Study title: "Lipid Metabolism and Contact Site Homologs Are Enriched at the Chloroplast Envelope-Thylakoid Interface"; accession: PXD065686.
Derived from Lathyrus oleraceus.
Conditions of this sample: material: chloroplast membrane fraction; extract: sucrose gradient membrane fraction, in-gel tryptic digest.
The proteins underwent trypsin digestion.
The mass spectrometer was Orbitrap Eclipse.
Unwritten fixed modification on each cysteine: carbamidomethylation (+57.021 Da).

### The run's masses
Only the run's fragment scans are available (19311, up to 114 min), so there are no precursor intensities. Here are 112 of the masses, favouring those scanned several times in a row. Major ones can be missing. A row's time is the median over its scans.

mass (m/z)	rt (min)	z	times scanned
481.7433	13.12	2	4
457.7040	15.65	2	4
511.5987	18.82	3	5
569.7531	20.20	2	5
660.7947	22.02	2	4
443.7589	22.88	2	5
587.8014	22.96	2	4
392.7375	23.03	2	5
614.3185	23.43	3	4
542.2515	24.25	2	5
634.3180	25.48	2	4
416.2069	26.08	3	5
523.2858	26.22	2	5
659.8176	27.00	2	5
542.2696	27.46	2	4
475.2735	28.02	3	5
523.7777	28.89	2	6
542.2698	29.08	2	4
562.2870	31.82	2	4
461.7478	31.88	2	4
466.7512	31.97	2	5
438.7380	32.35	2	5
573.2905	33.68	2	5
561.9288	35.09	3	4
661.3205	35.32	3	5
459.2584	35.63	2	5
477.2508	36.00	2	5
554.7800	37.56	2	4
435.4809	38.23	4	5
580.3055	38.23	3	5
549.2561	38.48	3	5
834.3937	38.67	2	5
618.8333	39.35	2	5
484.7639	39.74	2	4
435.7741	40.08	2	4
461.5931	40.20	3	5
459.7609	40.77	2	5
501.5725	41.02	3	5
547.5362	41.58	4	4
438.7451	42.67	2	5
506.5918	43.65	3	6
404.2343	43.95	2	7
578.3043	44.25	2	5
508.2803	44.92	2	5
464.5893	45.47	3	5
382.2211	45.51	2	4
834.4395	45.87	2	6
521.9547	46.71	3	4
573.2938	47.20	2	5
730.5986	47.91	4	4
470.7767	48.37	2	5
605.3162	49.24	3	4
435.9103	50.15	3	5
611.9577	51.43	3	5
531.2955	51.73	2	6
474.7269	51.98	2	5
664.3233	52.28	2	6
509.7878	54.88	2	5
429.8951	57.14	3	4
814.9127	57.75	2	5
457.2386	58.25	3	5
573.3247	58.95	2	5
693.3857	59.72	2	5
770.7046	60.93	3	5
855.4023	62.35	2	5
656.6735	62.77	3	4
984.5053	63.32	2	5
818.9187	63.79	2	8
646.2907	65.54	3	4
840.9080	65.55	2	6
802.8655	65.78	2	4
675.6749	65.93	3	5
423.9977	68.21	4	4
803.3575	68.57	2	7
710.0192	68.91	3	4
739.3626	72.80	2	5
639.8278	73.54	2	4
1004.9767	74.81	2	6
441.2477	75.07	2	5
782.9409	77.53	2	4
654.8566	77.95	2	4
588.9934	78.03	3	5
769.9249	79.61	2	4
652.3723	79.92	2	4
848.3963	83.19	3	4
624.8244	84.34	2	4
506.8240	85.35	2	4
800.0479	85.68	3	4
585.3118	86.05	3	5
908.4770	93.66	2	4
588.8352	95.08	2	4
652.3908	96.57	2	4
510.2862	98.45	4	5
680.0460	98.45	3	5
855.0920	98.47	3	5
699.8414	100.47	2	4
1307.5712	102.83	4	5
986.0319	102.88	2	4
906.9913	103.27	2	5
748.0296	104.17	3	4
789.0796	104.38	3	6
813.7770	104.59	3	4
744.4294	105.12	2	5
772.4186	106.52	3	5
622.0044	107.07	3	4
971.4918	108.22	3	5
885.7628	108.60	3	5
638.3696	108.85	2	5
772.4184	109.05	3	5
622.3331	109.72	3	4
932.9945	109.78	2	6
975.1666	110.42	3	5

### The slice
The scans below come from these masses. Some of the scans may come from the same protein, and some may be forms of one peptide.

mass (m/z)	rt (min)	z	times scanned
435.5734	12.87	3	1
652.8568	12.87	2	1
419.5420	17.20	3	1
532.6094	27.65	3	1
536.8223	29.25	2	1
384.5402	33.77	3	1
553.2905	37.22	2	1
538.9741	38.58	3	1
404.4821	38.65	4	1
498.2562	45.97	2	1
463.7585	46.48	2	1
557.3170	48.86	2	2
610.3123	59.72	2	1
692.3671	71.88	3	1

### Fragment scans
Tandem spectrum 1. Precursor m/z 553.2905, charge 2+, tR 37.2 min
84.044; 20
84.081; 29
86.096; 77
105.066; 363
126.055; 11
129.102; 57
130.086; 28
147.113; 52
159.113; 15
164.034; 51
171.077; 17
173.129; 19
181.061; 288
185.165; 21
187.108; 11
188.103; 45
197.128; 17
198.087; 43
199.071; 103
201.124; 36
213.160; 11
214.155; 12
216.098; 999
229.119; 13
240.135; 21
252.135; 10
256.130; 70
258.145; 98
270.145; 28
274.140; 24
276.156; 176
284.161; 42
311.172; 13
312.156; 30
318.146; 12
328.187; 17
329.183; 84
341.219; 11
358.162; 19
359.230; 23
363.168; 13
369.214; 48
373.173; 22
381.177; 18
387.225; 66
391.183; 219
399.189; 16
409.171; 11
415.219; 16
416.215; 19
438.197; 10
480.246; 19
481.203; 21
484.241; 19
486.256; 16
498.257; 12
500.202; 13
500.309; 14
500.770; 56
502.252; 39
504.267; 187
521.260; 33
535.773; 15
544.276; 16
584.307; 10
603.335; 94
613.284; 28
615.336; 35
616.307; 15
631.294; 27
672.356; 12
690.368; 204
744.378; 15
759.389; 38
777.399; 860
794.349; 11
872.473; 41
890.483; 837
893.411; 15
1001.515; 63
Fragment ions: y1 +K = 147.113 | y2 +E = 276.156 | y3 +D = 391.183 | y4 +I = 504.267 | y5 +V = 603.335 | y6 +S = 690.368 | y7 +S = 777.399 | y8 +I = 890.483 | b2 +SQ = 216.098 | b3 +I = 329.183 | b4 +S = 416.215 | y1-H2O = 129.102 | y1-NH3 = 130.086 | y2-H2O = 258.145 | y3-H2O = 373.173 | y4-H2O = 486.256 | y6-H2O = 672.356 | y7-H2O = 759.389 | y8-H2O = 872.473 | y9-NH3 = 1001.515 | y9-H2O^2 = 500.770 | b2-H2O = 198.087 | b2-NH3 = 199.071 | b3-H2O = 311.172 | b3-NH3 = 312.156 | b4-NH3 = 399.189 | b6-H2O = 584.307 | a2 = 188.103 | internal-SV-CO = 159.113 | internal-IS-CO = 173.129 | internal-VI-CO = 185.165 | internal-SV = 187.108 | internal-IS = 201.124 | internal-VI = 213.160 | internal-ID = 229.119 | internal-SSV-H2O = 256.130 | internal-SSV = 274.140 | internal-VID = 328.187 | internal-IDE = 358.162 | internal-ISSV = 387.225 | internal-SVID = 415.219 | immonium E-H2O = 84.044 | immonium K-NH3 = 84.081 | immonium L/I = 86.096
ID: SQISSVIDEK
Probability correct: 0.99
From: Uncharacterized protein (KIW84_074098, A0A9D4VSV0)

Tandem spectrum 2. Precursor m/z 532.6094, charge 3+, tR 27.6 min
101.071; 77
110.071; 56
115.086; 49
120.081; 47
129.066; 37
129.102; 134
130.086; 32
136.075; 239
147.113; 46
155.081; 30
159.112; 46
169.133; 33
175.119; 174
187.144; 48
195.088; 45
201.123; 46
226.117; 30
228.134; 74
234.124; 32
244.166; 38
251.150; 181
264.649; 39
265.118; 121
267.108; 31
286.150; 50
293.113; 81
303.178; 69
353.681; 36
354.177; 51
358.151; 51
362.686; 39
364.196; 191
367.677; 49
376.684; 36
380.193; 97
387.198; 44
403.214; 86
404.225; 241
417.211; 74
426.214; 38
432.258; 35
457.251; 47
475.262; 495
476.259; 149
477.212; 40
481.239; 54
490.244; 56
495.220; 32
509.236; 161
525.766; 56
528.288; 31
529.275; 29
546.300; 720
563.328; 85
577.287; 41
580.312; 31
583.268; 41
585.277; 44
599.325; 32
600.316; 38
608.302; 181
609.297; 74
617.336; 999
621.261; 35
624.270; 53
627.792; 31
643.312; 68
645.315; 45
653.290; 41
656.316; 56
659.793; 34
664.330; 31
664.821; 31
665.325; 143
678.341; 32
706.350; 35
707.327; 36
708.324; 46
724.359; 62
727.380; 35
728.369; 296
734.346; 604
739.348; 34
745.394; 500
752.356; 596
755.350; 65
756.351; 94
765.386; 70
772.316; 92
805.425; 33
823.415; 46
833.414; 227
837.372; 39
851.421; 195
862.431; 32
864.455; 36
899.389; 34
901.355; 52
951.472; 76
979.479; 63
Fragment ions: y1 +R = 175.119 | y2 +Q = 303.178 | y3 +T = 404.225 | y4 +A = 475.262 | y5 +A = 546.300 | y6 +A = 617.336 | y7 +Q = 745.394 | b2 +LH = 251.150 | b3 +E = 380.193 | b4 +E = 509.236 | b5 +V = 608.302 | b6 +G = 665.325 | b7 +S = 752.356 | b7^2 = 376.684 | b8 +V = 851.421 | b8^2 = 426.214 | b9 +Q = 979.479 | b9^2 = 490.244 | b10^2 +A = 525.766 | y2-NH3 = 286.150 | y3-NH3 = 387.198 | y4-H2O = 457.251 | y5-H2O = 528.288 | y5-NH3 = 529.275 | y5-H2O^2 = 264.649 | y6-H2O = 599.325 | y7-H2O = 727.380 | y7-NH3 = 728.369 | y7-H2O^2 = 364.196 | y13-H2O^2 = 664.330 | y13-NH3^2 = 664.821 | b7-H2O = 734.346 | b7-H2O^2 = 367.677 | b8-H2O = 833.414 | b8-H2O^2 = 417.211 | b9-H2O^2 = 481.239 | a5 = 580.312 | a7 = 724.359 | internal-VQ = 228.134 | internal-HE = 267.108 | internal-HEEV = 495.220 | immonium Q = 101.071 | immonium H = 110.071
ID: LHEEVGSVQAAATQR
Probability correct: 0.99
From: Uncharacterized protein (KIW84_074098, A0A9D4VSV0)

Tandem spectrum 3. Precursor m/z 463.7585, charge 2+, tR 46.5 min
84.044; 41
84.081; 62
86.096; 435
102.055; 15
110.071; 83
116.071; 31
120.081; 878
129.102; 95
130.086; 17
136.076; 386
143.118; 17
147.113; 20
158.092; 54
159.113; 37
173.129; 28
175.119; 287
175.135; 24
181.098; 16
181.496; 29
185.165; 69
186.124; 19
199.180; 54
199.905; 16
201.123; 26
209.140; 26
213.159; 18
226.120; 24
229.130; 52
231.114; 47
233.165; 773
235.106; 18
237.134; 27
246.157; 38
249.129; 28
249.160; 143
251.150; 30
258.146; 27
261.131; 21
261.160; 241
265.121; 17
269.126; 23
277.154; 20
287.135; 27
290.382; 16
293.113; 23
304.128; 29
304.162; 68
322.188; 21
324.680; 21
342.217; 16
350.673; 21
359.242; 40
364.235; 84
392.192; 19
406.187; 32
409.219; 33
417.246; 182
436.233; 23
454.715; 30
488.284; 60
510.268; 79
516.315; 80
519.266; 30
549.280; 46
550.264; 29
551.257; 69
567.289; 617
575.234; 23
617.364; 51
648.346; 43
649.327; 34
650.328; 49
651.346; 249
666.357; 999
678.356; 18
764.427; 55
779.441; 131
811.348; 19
Fragment ions: y1 +R = 175.119 | y2 +A = 246.157 | y3 +Y = 409.219 | y4 +T = 510.268 | y5 +G = 567.289 | y6 +V = 666.357 | y7 +L = 779.441 | b2 +FL = 261.160 | b4 +VG = 417.246 | y1-NH3 = 158.092 | y2-NH3 = 229.130 | y3-NH3 = 392.192 | y5-H2O = 549.280 | y5-NH3 = 550.264 | y6-H2O = 648.346 | y6-NH3 = 649.327 | y6-H2O^2 = 324.680 | b3-H2O = 342.217 | a2 = 233.165 | internal-LV-CO = 185.165 | internal-LV = 213.159 | internal-YA = 235.106 | internal-VGT = 258.146 | immonium L/I = 86.096 | immonium F = 120.081 | immonium Y = 136.076
ID: FLVGTYAR
Probability correct: 0.99
From: acetylornithine transaminase (KIW84_034826, A0A9D5B529)
Likely co-fragmented peptide: YLYEIAR, 2+, precursor 464.25. Ions: b2 = 277.154 | y3 = 359.242 | y4 = 488.284 | y5 = 651.346 | y6 = 764.427

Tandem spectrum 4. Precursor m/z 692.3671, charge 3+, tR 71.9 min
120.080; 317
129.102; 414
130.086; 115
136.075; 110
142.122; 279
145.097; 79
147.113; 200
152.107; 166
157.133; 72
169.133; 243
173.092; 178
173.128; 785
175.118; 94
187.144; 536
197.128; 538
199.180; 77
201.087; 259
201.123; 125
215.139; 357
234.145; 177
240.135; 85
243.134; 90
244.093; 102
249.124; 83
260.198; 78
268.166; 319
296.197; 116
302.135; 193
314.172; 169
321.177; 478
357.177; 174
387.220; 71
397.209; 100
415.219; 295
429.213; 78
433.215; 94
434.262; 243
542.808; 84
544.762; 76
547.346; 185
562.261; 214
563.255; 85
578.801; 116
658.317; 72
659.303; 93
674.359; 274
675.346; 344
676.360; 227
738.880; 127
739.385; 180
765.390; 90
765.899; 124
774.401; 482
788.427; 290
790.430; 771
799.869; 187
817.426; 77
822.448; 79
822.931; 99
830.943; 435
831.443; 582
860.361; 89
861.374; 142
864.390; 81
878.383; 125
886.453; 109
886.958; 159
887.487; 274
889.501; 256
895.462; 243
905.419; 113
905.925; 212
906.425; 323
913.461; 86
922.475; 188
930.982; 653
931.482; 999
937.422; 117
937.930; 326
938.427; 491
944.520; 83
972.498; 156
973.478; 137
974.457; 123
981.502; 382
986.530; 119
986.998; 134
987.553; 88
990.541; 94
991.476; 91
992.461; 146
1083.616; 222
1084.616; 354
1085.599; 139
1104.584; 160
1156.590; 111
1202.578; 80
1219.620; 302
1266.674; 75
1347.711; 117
Fragment ions: y1 +K = 147.113 | y2 +S = 234.145 | y3 +S = 321.177 | y4 +L = 434.262 | y5 +L = 547.346 | y7 +NE = 790.430 | y8 +V = 889.501 | y9 +T = 990.541 | y10 +N = 1104.584 | y11 +D = 1219.620 | y12 +K = 1347.711 | y12^2 = 674.359 | y13^2 +E = 738.880 | y14^2 +A = 774.401 | y15^2 +L = 830.943 | y16^2 +E = 895.462 | y17^2 +A = 930.982 | y18^2 +T = 981.502 | b2 +LT = 215.139 | b4 +AE = 415.219 | y1-H2O = 129.102 | y1-NH3 = 130.086 | y11-NH3 = 1202.578 | y14-H2O^2 = 765.390 | y16-H2O^2 = 886.453 | y16-NH3^2 = 886.958 | y17-NH3^2 = 922.475 | y18-H2O^2 = 972.498 | b2-H2O = 197.128 | b3-H2O = 268.166 | b4-H2O = 397.209 | a2 = 187.144 | a4 = 387.220 | internal-TA-CO = 145.097 | internal-TA = 173.092 | internal-TV-CO = 173.128 | internal-AE = 201.087 | internal-TV = 201.123 | internal-EL = 243.134 | internal-NE = 244.093 | internal-TAE = 302.135 | internal-AEL = 314.172 | internal-NEL = 357.177 | y13^2 isotope = 739.385 | y14-H2O^2 isotope = 765.899 | y15^2 isotope = 831.443 | y17^2 isotope = 931.482
ID: LTAELAEKDNTVNELLSSK
Probability correct: 0.99
From: Uncharacterized protein (KIW84_074098, A0A9D4VSV0)

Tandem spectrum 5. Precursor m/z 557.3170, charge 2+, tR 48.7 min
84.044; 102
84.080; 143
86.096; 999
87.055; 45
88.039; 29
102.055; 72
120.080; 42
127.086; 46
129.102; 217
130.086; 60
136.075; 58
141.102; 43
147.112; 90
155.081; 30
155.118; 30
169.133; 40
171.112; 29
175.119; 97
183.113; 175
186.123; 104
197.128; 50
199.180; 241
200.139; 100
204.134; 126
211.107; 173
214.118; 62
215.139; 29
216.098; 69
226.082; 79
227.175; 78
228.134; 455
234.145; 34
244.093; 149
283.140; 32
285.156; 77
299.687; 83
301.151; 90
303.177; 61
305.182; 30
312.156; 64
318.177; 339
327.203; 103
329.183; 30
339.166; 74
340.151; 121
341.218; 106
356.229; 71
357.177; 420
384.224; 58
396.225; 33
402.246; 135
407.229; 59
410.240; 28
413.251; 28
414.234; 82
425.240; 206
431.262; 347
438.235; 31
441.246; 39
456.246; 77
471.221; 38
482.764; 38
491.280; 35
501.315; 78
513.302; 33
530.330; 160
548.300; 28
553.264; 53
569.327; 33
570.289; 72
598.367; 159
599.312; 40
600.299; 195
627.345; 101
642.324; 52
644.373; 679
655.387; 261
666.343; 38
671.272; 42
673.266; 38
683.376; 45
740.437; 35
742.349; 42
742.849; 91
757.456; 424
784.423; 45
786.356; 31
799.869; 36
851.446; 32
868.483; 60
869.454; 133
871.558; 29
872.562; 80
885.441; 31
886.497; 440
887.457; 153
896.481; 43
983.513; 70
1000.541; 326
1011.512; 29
Fragment ions: y1 +K = 147.112 | y2 +G = 204.134 | y3 +N = 318.177 | y4 +L = 431.262 | y5 +V = 530.330 | y6 +N = 644.373 | y7 +I = 757.456 | y8 +E = 886.497 | y9 +N = 1000.541 | b2 +IN = 228.134 | b3 +E = 357.177 | b6 +INV = 683.376 | y1-H2O = 129.102 | y1-NH3 = 130.086 | y2-H2O = 186.123 | y3-NH3 = 301.151 | y4-H2O = 413.251 | y4-NH3 = 414.234 | y5-NH3 = 513.302 | y6-NH3 = 627.345 | y7-NH3 = 740.437 | y8-H2O = 868.483 | y9-NH3 = 983.513 | b2-NH3 = 211.107 | b3-H2O = 339.166 | b3-NH3 = 340.151 | b6-NH3 = 666.343 | a2 = 200.139 | a3 = 329.183 | internal-NV = 214.118 | internal-NE-CO = 216.098 | internal-NE-H2O = 226.082 | internal-NE = 244.093 | internal-LNG = 285.156 | internal-INV = 327.203 | internal-VLNG = 384.224 | internal-NVLN = 441.246 | internal-EINV = 456.246 | internal-NEIN = 471.221 | immonium E-H2O = 84.044 | immonium K-NH3 = 84.080 | immonium L/I = 86.096 | immonium N = 87.055 | immonium E = 102.055
ID: INEINVLNGK
Probability correct: 0.99
From: Uncharacterized protein (KIW84_074098, A0A9D4VSV0)

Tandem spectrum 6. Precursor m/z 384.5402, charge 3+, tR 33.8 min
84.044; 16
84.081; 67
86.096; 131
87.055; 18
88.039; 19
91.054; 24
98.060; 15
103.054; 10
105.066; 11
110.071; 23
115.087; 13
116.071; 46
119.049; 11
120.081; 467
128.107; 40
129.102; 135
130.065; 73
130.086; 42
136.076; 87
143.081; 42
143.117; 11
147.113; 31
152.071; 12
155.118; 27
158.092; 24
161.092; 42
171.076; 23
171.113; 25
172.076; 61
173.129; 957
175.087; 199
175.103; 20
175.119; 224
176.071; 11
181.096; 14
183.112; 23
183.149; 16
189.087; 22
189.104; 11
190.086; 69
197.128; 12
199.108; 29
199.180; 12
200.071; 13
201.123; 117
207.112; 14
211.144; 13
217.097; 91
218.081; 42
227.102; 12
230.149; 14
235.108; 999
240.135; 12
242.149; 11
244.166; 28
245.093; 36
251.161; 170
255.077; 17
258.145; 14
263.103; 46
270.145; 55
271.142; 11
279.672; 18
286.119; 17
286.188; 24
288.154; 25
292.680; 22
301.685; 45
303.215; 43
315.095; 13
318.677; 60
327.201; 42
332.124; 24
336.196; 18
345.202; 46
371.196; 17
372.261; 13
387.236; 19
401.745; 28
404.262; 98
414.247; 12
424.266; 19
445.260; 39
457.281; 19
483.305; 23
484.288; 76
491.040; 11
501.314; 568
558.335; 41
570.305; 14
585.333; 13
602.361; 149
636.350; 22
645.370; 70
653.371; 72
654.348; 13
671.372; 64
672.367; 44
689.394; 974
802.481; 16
Fragment ions: y1 +R = 175.119 | y2 +K = 303.215 | y3 +T = 404.262 | y4 +P = 501.314 | y4^2 = 251.161 | y5 +T = 602.361 | y5^2 = 301.685 | y6 +S = 689.394 | y6^2 = 345.202 | y7 +I = 802.481 | y7^2 = 401.745 | y8^2 +S = 445.260 | b2 +DF = 263.103 | y1-NH3 = 158.092 | y2-NH3 = 286.188 | y3-NH3 = 387.236 | y4-H2O = 483.305 | y4-NH3 = 484.288 | y5-NH3 = 585.333 | y5-H2O^2 = 292.680 | y6-NH3 = 672.367 | y6-H2O^2 = 336.196 | b2-H2O = 245.093 | b3-H2O = 332.124 | a1 = 88.039 | a2 = 235.108 | internal-ST-CO = 161.092 | internal-ST-H2O = 171.076 | internal-TP-CO = 171.113 | internal-SI-CO = 173.129 | internal-TP-H2O = 181.096 | internal-SI-H2O = 183.112 | internal-ST = 189.087 | internal-TP = 199.108 | internal-SI = 201.123 | internal-TK = 230.149 | internal-SIS-H2O = 270.145 | internal-SIS = 288.154 | internal-PTK = 327.201 | immonium K-NH3 = 84.081 | immonium L/I = 86.096 | immonium F = 120.081
ID: DFSISTPTKR
Probability correct: 0.99
From: Uncharacterized protein (KIW84_074098, A0A9D4VSV0)

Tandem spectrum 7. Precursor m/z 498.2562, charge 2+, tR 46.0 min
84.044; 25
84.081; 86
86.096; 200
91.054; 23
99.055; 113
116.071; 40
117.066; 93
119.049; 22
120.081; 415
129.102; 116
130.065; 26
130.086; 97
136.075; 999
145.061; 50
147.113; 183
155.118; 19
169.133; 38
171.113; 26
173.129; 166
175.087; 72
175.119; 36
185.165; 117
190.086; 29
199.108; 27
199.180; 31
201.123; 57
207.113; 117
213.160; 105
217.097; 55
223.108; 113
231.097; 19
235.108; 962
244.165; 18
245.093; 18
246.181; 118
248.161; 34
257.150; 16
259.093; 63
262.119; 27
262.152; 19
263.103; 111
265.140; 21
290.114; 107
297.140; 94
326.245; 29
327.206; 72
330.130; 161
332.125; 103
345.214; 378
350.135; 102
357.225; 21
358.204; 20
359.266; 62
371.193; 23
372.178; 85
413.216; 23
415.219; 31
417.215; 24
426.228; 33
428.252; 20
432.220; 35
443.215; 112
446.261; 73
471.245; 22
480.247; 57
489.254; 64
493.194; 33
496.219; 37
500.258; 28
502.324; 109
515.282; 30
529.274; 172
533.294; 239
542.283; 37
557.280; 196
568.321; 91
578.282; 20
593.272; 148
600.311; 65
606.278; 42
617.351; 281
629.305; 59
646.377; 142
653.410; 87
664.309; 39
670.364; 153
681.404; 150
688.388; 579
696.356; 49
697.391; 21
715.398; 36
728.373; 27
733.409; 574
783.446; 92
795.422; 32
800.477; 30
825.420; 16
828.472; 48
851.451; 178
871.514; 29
Against scan 6, this peptide measures about 156.10 Da lighter. Recurring here: that scan's b2. Shifted by that mass: scan 6's y2 to 147.113 (y1 here), y3 to 248.161 (y2 here), y4 to 345.214 (y3 here), y5 to 446.261 (y4 here), y6 to 533.294 (y5 here).
Fragment ions: y1 +K = 147.113 | y2 +T = 248.161 | y3 +P = 345.214 | y4 +T = 446.261 | y5 +S = 533.294 | y6 +I = 646.377 | y7 +S = 733.409 | b2 +DF = 263.103 | b3 +S = 350.135 | y1-H2O = 129.102 | y1-NH3 = 130.086 | y3-H2O = 327.206 | y4-H2O = 428.252 | y5-H2O = 515.282 | y7-H2O = 715.398 | y7-H2O^2 = 358.204 | b2-H2O = 245.093 | b3-H2O = 332.125 | a2 = 235.108 | parent-H2O^2 = 489.254 | immonium K-NH3 = 84.081 | immonium L/I = 86.096 | immonium F = 120.081
ID: DFSISTPTK
Probability correct: 0.99
From: Uncharacterized protein (KIW84_074098, A0A9D4VSV0)
Likely co-fragmented peptide: SIRPNLFAPSM[Oxidation]SR, 3+, precursor 497.93. Ions: y1 = 175.119 | b2 = 201.123 | y2 = 262.152 | b3 = 357.225 | y4 = 496.219 | b5 = 568.321 | y5 = 593.272 | y6 = 664.309 | b6 = 681.404 | b7 = 828.472

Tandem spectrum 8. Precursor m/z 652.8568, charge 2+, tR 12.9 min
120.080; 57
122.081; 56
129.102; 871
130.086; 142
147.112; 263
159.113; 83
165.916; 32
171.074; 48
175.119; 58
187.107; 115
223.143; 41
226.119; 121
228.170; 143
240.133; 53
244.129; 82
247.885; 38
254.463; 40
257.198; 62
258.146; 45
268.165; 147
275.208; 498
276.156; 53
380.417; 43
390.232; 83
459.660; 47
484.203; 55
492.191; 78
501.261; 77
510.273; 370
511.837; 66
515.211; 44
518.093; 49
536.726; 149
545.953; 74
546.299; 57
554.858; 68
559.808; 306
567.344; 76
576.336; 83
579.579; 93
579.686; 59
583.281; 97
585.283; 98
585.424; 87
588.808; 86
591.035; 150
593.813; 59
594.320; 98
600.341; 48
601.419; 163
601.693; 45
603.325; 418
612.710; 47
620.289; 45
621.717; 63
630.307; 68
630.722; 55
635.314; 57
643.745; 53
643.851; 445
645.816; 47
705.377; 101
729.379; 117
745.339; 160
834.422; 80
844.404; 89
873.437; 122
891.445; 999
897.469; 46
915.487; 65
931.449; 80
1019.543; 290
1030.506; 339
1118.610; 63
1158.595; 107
Fragment ions: y1 +K = 147.112 | y2 +K = 275.208 | y3 +D = 390.232 | y5 +SV = 576.336 | y6 +E = 705.377 | y7 +E = 834.422 | y8 +G = 891.445 | y9 +K = 1019.543 | y9^2 = 510.273 | y10 +V = 1118.610 | y10^2 = 559.808 | y11^2 +S = 603.325 | b2 +VS = 187.107 | b6 = 600.341 | b7 +E = 729.379 | b9 +SV = 915.487 | b10 +D = 1030.506 | b11 +K = 1158.595 | y1-H2O = 129.102 | y1-NH3 = 130.086 | y2-H2O = 257.198 | y8-H2O = 873.437 | y9-H2O^2 = 501.261 | y11-H2O^2 = 594.320 | b3-H2O = 268.165 | b9-H2O = 897.469 | a2 = 159.113 | parent-H2O^2 = 643.851 | internal-VK = 228.170 | internal-DK = 244.129
ID: VSVKGEESVDKK
Probability correct: 0.99
From: Uncharacterized protein (KIW84_074098, A0A9D4VSV0)

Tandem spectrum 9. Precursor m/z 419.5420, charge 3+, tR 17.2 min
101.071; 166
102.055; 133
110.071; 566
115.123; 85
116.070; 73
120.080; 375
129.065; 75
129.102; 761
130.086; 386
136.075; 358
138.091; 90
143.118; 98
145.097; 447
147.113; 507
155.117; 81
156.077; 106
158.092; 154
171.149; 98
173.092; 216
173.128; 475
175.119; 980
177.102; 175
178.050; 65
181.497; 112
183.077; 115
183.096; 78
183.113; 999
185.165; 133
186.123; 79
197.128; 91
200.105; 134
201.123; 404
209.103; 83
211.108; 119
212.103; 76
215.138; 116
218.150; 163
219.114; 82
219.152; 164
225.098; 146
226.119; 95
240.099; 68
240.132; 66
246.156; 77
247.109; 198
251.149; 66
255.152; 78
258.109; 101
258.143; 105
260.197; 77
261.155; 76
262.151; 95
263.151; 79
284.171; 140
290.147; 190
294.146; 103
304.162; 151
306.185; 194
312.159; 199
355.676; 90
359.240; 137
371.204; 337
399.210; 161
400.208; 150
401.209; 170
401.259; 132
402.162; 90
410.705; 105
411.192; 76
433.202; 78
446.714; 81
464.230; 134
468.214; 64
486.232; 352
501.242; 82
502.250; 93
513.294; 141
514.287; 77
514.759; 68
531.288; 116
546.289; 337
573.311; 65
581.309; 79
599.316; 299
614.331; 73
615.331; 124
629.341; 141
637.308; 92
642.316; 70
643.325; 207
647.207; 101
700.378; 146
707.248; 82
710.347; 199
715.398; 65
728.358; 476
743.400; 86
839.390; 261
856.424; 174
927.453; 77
Fragment ions: y1 +K = 147.113 | y2 +H = 284.171 | y3 +S = 371.204 | y4 +D = 486.232 | y5 +L = 599.316 | y6 +E = 728.358 | y7 +Q = 856.424 | y8 +A = 927.453 | y8^2 = 464.230 | y9^2 +T = 514.759 | b4 = 401.209 | y1-H2O = 129.102 | y1-NH3 = 130.086 | y3-H2O^2 = 177.102 | y4-H2O = 468.214 | y5-H2O = 581.309 | y6-H2O = 710.347 | y6-H2O^2 = 355.676 | y7-NH3 = 839.390 | b2-H2O = 211.108 | b3-H2O = 312.159 | a1 = 102.055 | a2 = 201.123 | immonium Q = 101.071 | immonium H = 110.071
ID: EVTAQELDSHK
Probability correct: 0.99
From: Uncharacterized protein (KIW84_074098, A0A9D4VSV0)

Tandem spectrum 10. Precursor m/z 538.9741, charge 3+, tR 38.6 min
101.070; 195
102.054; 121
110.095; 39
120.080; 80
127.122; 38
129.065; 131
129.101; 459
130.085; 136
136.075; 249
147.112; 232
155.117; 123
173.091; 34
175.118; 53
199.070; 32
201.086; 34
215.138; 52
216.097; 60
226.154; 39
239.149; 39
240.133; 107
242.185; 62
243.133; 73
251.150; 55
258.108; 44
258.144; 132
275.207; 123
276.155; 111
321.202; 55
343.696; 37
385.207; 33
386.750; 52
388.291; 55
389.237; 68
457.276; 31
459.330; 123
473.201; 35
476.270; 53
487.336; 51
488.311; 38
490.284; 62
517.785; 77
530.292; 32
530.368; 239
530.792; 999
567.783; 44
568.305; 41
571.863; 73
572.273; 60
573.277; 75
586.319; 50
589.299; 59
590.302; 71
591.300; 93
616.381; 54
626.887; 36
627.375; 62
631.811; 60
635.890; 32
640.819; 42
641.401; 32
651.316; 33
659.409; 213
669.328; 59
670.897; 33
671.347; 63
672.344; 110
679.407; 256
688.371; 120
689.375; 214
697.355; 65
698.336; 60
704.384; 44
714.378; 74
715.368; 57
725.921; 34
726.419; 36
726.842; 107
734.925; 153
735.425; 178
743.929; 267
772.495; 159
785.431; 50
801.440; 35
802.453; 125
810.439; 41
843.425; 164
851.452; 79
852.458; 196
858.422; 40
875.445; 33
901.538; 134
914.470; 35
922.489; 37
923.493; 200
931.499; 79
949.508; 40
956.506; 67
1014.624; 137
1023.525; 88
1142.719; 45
Fragment ions: y1 +K = 147.112 | y2 +K = 275.207 | y3 +L = 388.291 | y4 +A = 459.330 | y5 +A = 530.368 | y6 +E = 659.409 | y7 +L = 772.495 | y7^2 = 386.750 | y8 +E = 901.538 | y9 +L = 1014.624 | y10 +K = 1142.719 | y10^2 = 571.863 | y11^2 +Q = 635.890 | y12^2 +S = 679.407 | y13^2 +E = 743.929 | b2 +GA = 129.065 | b3 +E = 258.108 | b5 +SQ = 473.201 | b7 +KL = 714.378 | b8 +E = 843.425 | b9 +L = 956.506 | y1-H2O = 129.101 | y1-NH3 = 130.085 | y6-H2O = 641.401 | y6-H2O^2 = 321.202 | y11-H2O^2 = 626.887 | y11-NH3^2 = 627.375 | y12-NH3^2 = 670.897 | y13-H2O^2 = 734.925 | b7-NH3 = 697.355 | a2 = 101.070 | internal-LEAA = 385.207 | internal-SQKL = 457.276 | immonium E = 102.054 | y13-H2O^2 isotope = 735.425
ID: GAESQKLELEAALKK
Probability correct: 0.99
From: Uncharacterized protein (KIW84_074098, A0A9D4VSV0)

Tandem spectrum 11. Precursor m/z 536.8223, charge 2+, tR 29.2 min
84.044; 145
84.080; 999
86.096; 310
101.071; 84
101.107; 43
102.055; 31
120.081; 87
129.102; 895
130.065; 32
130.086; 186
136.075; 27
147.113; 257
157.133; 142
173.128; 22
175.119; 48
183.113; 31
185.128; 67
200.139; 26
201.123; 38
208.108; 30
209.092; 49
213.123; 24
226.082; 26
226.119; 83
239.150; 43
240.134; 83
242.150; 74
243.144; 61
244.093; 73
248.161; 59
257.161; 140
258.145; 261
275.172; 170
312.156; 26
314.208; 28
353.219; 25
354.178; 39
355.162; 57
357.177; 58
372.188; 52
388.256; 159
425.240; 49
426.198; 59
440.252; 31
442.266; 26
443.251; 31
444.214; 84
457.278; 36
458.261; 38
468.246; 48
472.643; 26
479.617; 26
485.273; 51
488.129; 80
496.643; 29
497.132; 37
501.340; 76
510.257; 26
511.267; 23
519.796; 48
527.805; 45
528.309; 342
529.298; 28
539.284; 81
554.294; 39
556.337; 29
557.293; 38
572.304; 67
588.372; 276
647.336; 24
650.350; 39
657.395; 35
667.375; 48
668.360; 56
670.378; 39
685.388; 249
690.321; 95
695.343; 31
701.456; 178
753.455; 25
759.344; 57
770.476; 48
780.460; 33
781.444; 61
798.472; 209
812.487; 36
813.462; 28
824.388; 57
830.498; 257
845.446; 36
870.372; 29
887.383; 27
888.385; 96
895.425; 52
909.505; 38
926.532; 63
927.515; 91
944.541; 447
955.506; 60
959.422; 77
Fragment ions: y1 +K = 147.113 | y2 +Q = 275.172 | y3 +L = 388.256 | y4 +L = 501.340 | y5 +S = 588.372 | y6 +I = 701.456 | y7 +E = 830.498 | y8 +N = 944.541 | b2 +KN = 243.144 | b3 +E = 372.188 | b4 +I = 485.273 | b5 +S = 572.304 | b6 +L = 685.388 | b7 +L = 798.472 | b8 +Q = 926.532 | y1-H2O = 129.102 | y1-NH3 = 130.086 | y2-H2O = 257.161 | y2-NH3 = 258.145 | y7-H2O = 812.487 | y8-NH3 = 927.515 | b2-NH3 = 226.119 | b3-H2O = 354.178 | b3-NH3 = 355.162 | b4-NH3 = 468.246 | b5-H2O = 554.294 | b6-H2O = 667.375 | b6-NH3 = 668.360 | b7-H2O = 780.460 | b7-NH3 = 781.444 | b8-NH3 = 909.505 | a1 = 101.107 | a4 = 457.278 | a6 = 657.395 | a7 = 770.476 | parent-NH3^2 = 528.309 | internal-IS-CO = 173.128 | internal-IS-H2O = 183.113 | internal-IS = 201.123 | internal-NE-H2O = 226.082 | internal-LQ = 242.150 | internal-NE = 244.093 | internal-ISL = 314.208 | internal-NEI = 357.177 | internal-SLLQ = 442.266 | internal-EISL = 443.251 | immonium E-H2O = 84.044 | immonium K-NH3 = 84.080 | immonium L/I = 86.096 | immonium Q = 101.071 | immonium E = 102.055
ID: KNEISLLQK
Probability correct: 0.99
From: Uncharacterized protein (KIW84_074098, A0A9D4VSV0)

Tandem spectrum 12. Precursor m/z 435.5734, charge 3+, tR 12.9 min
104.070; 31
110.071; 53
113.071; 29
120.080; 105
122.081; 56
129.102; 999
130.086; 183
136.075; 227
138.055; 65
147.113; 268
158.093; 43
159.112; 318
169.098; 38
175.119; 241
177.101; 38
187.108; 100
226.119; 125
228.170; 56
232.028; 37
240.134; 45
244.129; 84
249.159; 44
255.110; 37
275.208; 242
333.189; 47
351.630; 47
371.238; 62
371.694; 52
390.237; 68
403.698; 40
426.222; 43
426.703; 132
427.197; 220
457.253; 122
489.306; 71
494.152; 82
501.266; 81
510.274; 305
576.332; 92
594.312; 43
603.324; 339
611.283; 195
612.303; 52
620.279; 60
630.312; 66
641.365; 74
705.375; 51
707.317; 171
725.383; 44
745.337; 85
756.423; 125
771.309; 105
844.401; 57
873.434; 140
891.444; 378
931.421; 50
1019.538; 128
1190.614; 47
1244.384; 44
Same neutral mass as scan 8, at another charge and at about the same time. Recurring here: scan 8's y2, y3, y5, y6, y8, y9, y9^2 and y11^2.
Fragment ions: y1 +K = 147.113 | y2 +K = 275.208 | y3 +D = 390.237 | y4 +V = 489.306 | y5 +S = 576.332 | y6 +E = 705.375 | y8 +GE = 891.444 | y9 +K = 1019.538 | y9^2 = 510.274 | y11^2 +SV = 603.324 | b2 +VS = 187.108 | y1-H2O = 129.102 | y1-NH3 = 130.086 | y8-H2O = 873.434 | y9-H2O^2 = 501.266 | b2-H2O = 169.098 | a2 = 159.112
ID: VSVKGEESVDKK
Probability correct: 0.99
From: Uncharacterized protein (KIW84_074098, A0A9D4VSV0)

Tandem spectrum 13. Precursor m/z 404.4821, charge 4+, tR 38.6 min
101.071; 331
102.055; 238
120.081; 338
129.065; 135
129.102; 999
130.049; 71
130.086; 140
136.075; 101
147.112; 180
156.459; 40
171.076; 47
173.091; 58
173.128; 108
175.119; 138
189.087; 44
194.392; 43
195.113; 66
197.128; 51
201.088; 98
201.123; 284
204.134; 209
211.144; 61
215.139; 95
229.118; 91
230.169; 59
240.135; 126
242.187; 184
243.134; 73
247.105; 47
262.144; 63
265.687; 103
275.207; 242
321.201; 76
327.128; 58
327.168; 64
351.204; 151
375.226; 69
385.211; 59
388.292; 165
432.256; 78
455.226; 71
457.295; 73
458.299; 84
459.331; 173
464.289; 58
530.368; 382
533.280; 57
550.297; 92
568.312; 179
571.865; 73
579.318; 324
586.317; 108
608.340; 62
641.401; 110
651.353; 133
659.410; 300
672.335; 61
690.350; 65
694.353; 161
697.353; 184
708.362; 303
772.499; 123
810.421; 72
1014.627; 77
Same neutral mass as scan 10, in a different charge state and at about the same time. Recurring here: scan 10's y2, y3, y4, y5, y6, y7, y9 and y10^2.
Fragment ions: y1 +K = 147.112 | y2 +K = 275.207 | y3 +L = 388.292 | y4 +A = 459.331 | y4^2 = 230.169 | y5 +A = 530.368 | y5^2 = 265.687 | y6 +E = 659.410 | y7 +L = 772.499 | y9 +LE = 1014.627 | y10^2 +K = 571.865 | b2 +GA = 129.065 | y1-H2O = 129.102 | y1-NH3 = 130.086 | y6-H2O = 641.401 | y6-H2O^2 = 321.201 | b4-H2O = 327.128 | b7-NH3 = 697.353 | a2 = 101.071 | internal-LEAA = 385.211 | immonium E = 102.055
ID: GAESQKLELEAALKK
Probability correct: 0.99
From: Uncharacterized protein (KIW84_074098, A0A9D4VSV0)
Likely co-fragmented peptide: VEDLFGK, 2+, precursor 404.22. Ions: y2 = 204.134 | b2 = 229.118 | y3 = 351.204 | y4 = 464.289 | y5 = 579.318 | y6 = 708.362

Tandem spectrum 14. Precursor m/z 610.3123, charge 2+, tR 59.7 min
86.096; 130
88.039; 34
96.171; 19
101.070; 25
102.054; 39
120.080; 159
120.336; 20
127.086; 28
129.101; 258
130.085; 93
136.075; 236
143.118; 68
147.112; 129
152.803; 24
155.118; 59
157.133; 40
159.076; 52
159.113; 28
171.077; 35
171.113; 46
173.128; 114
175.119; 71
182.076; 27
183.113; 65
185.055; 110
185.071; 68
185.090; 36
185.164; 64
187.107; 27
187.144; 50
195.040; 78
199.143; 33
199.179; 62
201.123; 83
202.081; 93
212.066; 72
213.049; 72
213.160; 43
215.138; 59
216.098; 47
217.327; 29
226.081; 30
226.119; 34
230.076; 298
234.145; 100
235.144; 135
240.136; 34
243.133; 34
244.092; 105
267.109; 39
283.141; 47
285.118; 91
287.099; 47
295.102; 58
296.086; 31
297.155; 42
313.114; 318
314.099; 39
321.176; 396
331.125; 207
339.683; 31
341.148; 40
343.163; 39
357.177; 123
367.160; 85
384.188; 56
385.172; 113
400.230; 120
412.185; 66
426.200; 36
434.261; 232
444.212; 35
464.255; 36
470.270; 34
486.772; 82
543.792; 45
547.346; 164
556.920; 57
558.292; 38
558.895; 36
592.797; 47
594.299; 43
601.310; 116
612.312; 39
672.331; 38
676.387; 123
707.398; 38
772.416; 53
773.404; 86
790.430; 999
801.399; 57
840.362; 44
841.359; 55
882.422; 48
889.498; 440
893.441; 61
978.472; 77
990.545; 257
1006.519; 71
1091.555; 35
Against scan 4, the neutral mass is about 855.47 Da lighter. Shared peaks include scan 4's y1, y2, y3, y4, y5, y7, y8 and y9.
Fragment ions: y1 +K = 147.112 | y2 +S = 234.145 | y3 +S = 321.176 | y4 +L = 434.261 | y5 +L = 547.346 | y6 +E = 676.387 | y7 +N = 790.430 | y8 +V = 889.498 | y9 +T = 990.545 | b2 +DN = 230.076 | b3 +T = 331.125 | y1-H2O = 129.101 | y1-NH3 = 130.085 | y7-H2O = 772.416 | y7-NH3 = 773.404 | y9-H2O^2 = 486.772 | y10-H2O^2 = 543.792 | b2-H2O = 212.066 | b2-NH3 = 213.049 | b3-H2O = 313.114 | b3-NH3 = 314.099 | b4-H2O = 412.185 | b8-NH3 = 882.422 | a1 = 88.039 | a2 = 202.081 | parent-H2O^2 = 601.310 | internal-TV-CO = 173.128 | internal-TV-H2O = 183.113 | internal-TV = 201.123 | internal-EL-CO = 215.138 | internal-NT = 216.098 | internal-NE-H2O = 226.081 | internal-EL = 243.133 | internal-NE = 244.092 | internal-VNE = 343.163 | internal-NEL = 357.177 | immonium L/I = 86.096 | immonium E = 102.054
ID: DNTVNELLSSK
Probability correct: 0.99
From: Uncharacterized protein (KIW84_074098, A0A9D4VSV0)

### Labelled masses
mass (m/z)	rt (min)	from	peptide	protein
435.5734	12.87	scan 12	VSVKGEESVDKK	Uncharacterized protein (A0A9D4VSV0)
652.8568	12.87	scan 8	VSVKGEESVDKK	Uncharacterized protein (A0A9D4VSV0)
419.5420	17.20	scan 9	EVTAQELDSHK	Uncharacterized protein (A0A9D4VSV0)
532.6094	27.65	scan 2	LHEEVGSVQAAATQR	Uncharacterized protein (A0A9D4VSV0)
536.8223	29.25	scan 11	KNEISLLQK	Uncharacterized protein (A0A9D4VSV0)
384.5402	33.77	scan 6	DFSISTPTKR	Uncharacterized protein (A0A9D4VSV0)
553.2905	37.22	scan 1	SQISSVIDEK	Uncharacterized protein (A0A9D4VSV0)
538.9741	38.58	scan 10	GAESQKLELEAALKK	Uncharacterized protein (A0A9D4VSV0)
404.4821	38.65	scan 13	GAESQKLELEAALKK	Uncharacterized protein (A0A9D4VSV0)
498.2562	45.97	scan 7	DFSISTPTK	Uncharacterized protein (A0A9D4VSV0)
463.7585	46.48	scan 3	FLVGTYAR	acetylornithine transaminase (A0A9D5B529)
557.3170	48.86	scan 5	INEINVLNGK	Uncharacterized protein (A0A9D4VSV0)
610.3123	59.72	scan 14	DNTVNELLSSK	Uncharacterized protein (A0A9D4VSV0)
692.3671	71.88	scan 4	LTAELAEKDNTVNELLSSK	Uncharacterized protein (A0A9D4VSV0)

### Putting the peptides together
- Scans 1, 2, 4, 5, 6, 7, 8, 9, 10, 11, 12, 13 and 14: 11 peptides of Uncharacterized protein (KIW84_074098, A0A9D4VSV0). These scans cover residues 910-920, 1056-1074, 1093-1102, 1172-1186, 1201-1210, 1230-1244, 1253-1261, 1277-1288 and 1297-1306 of its 1360 residues.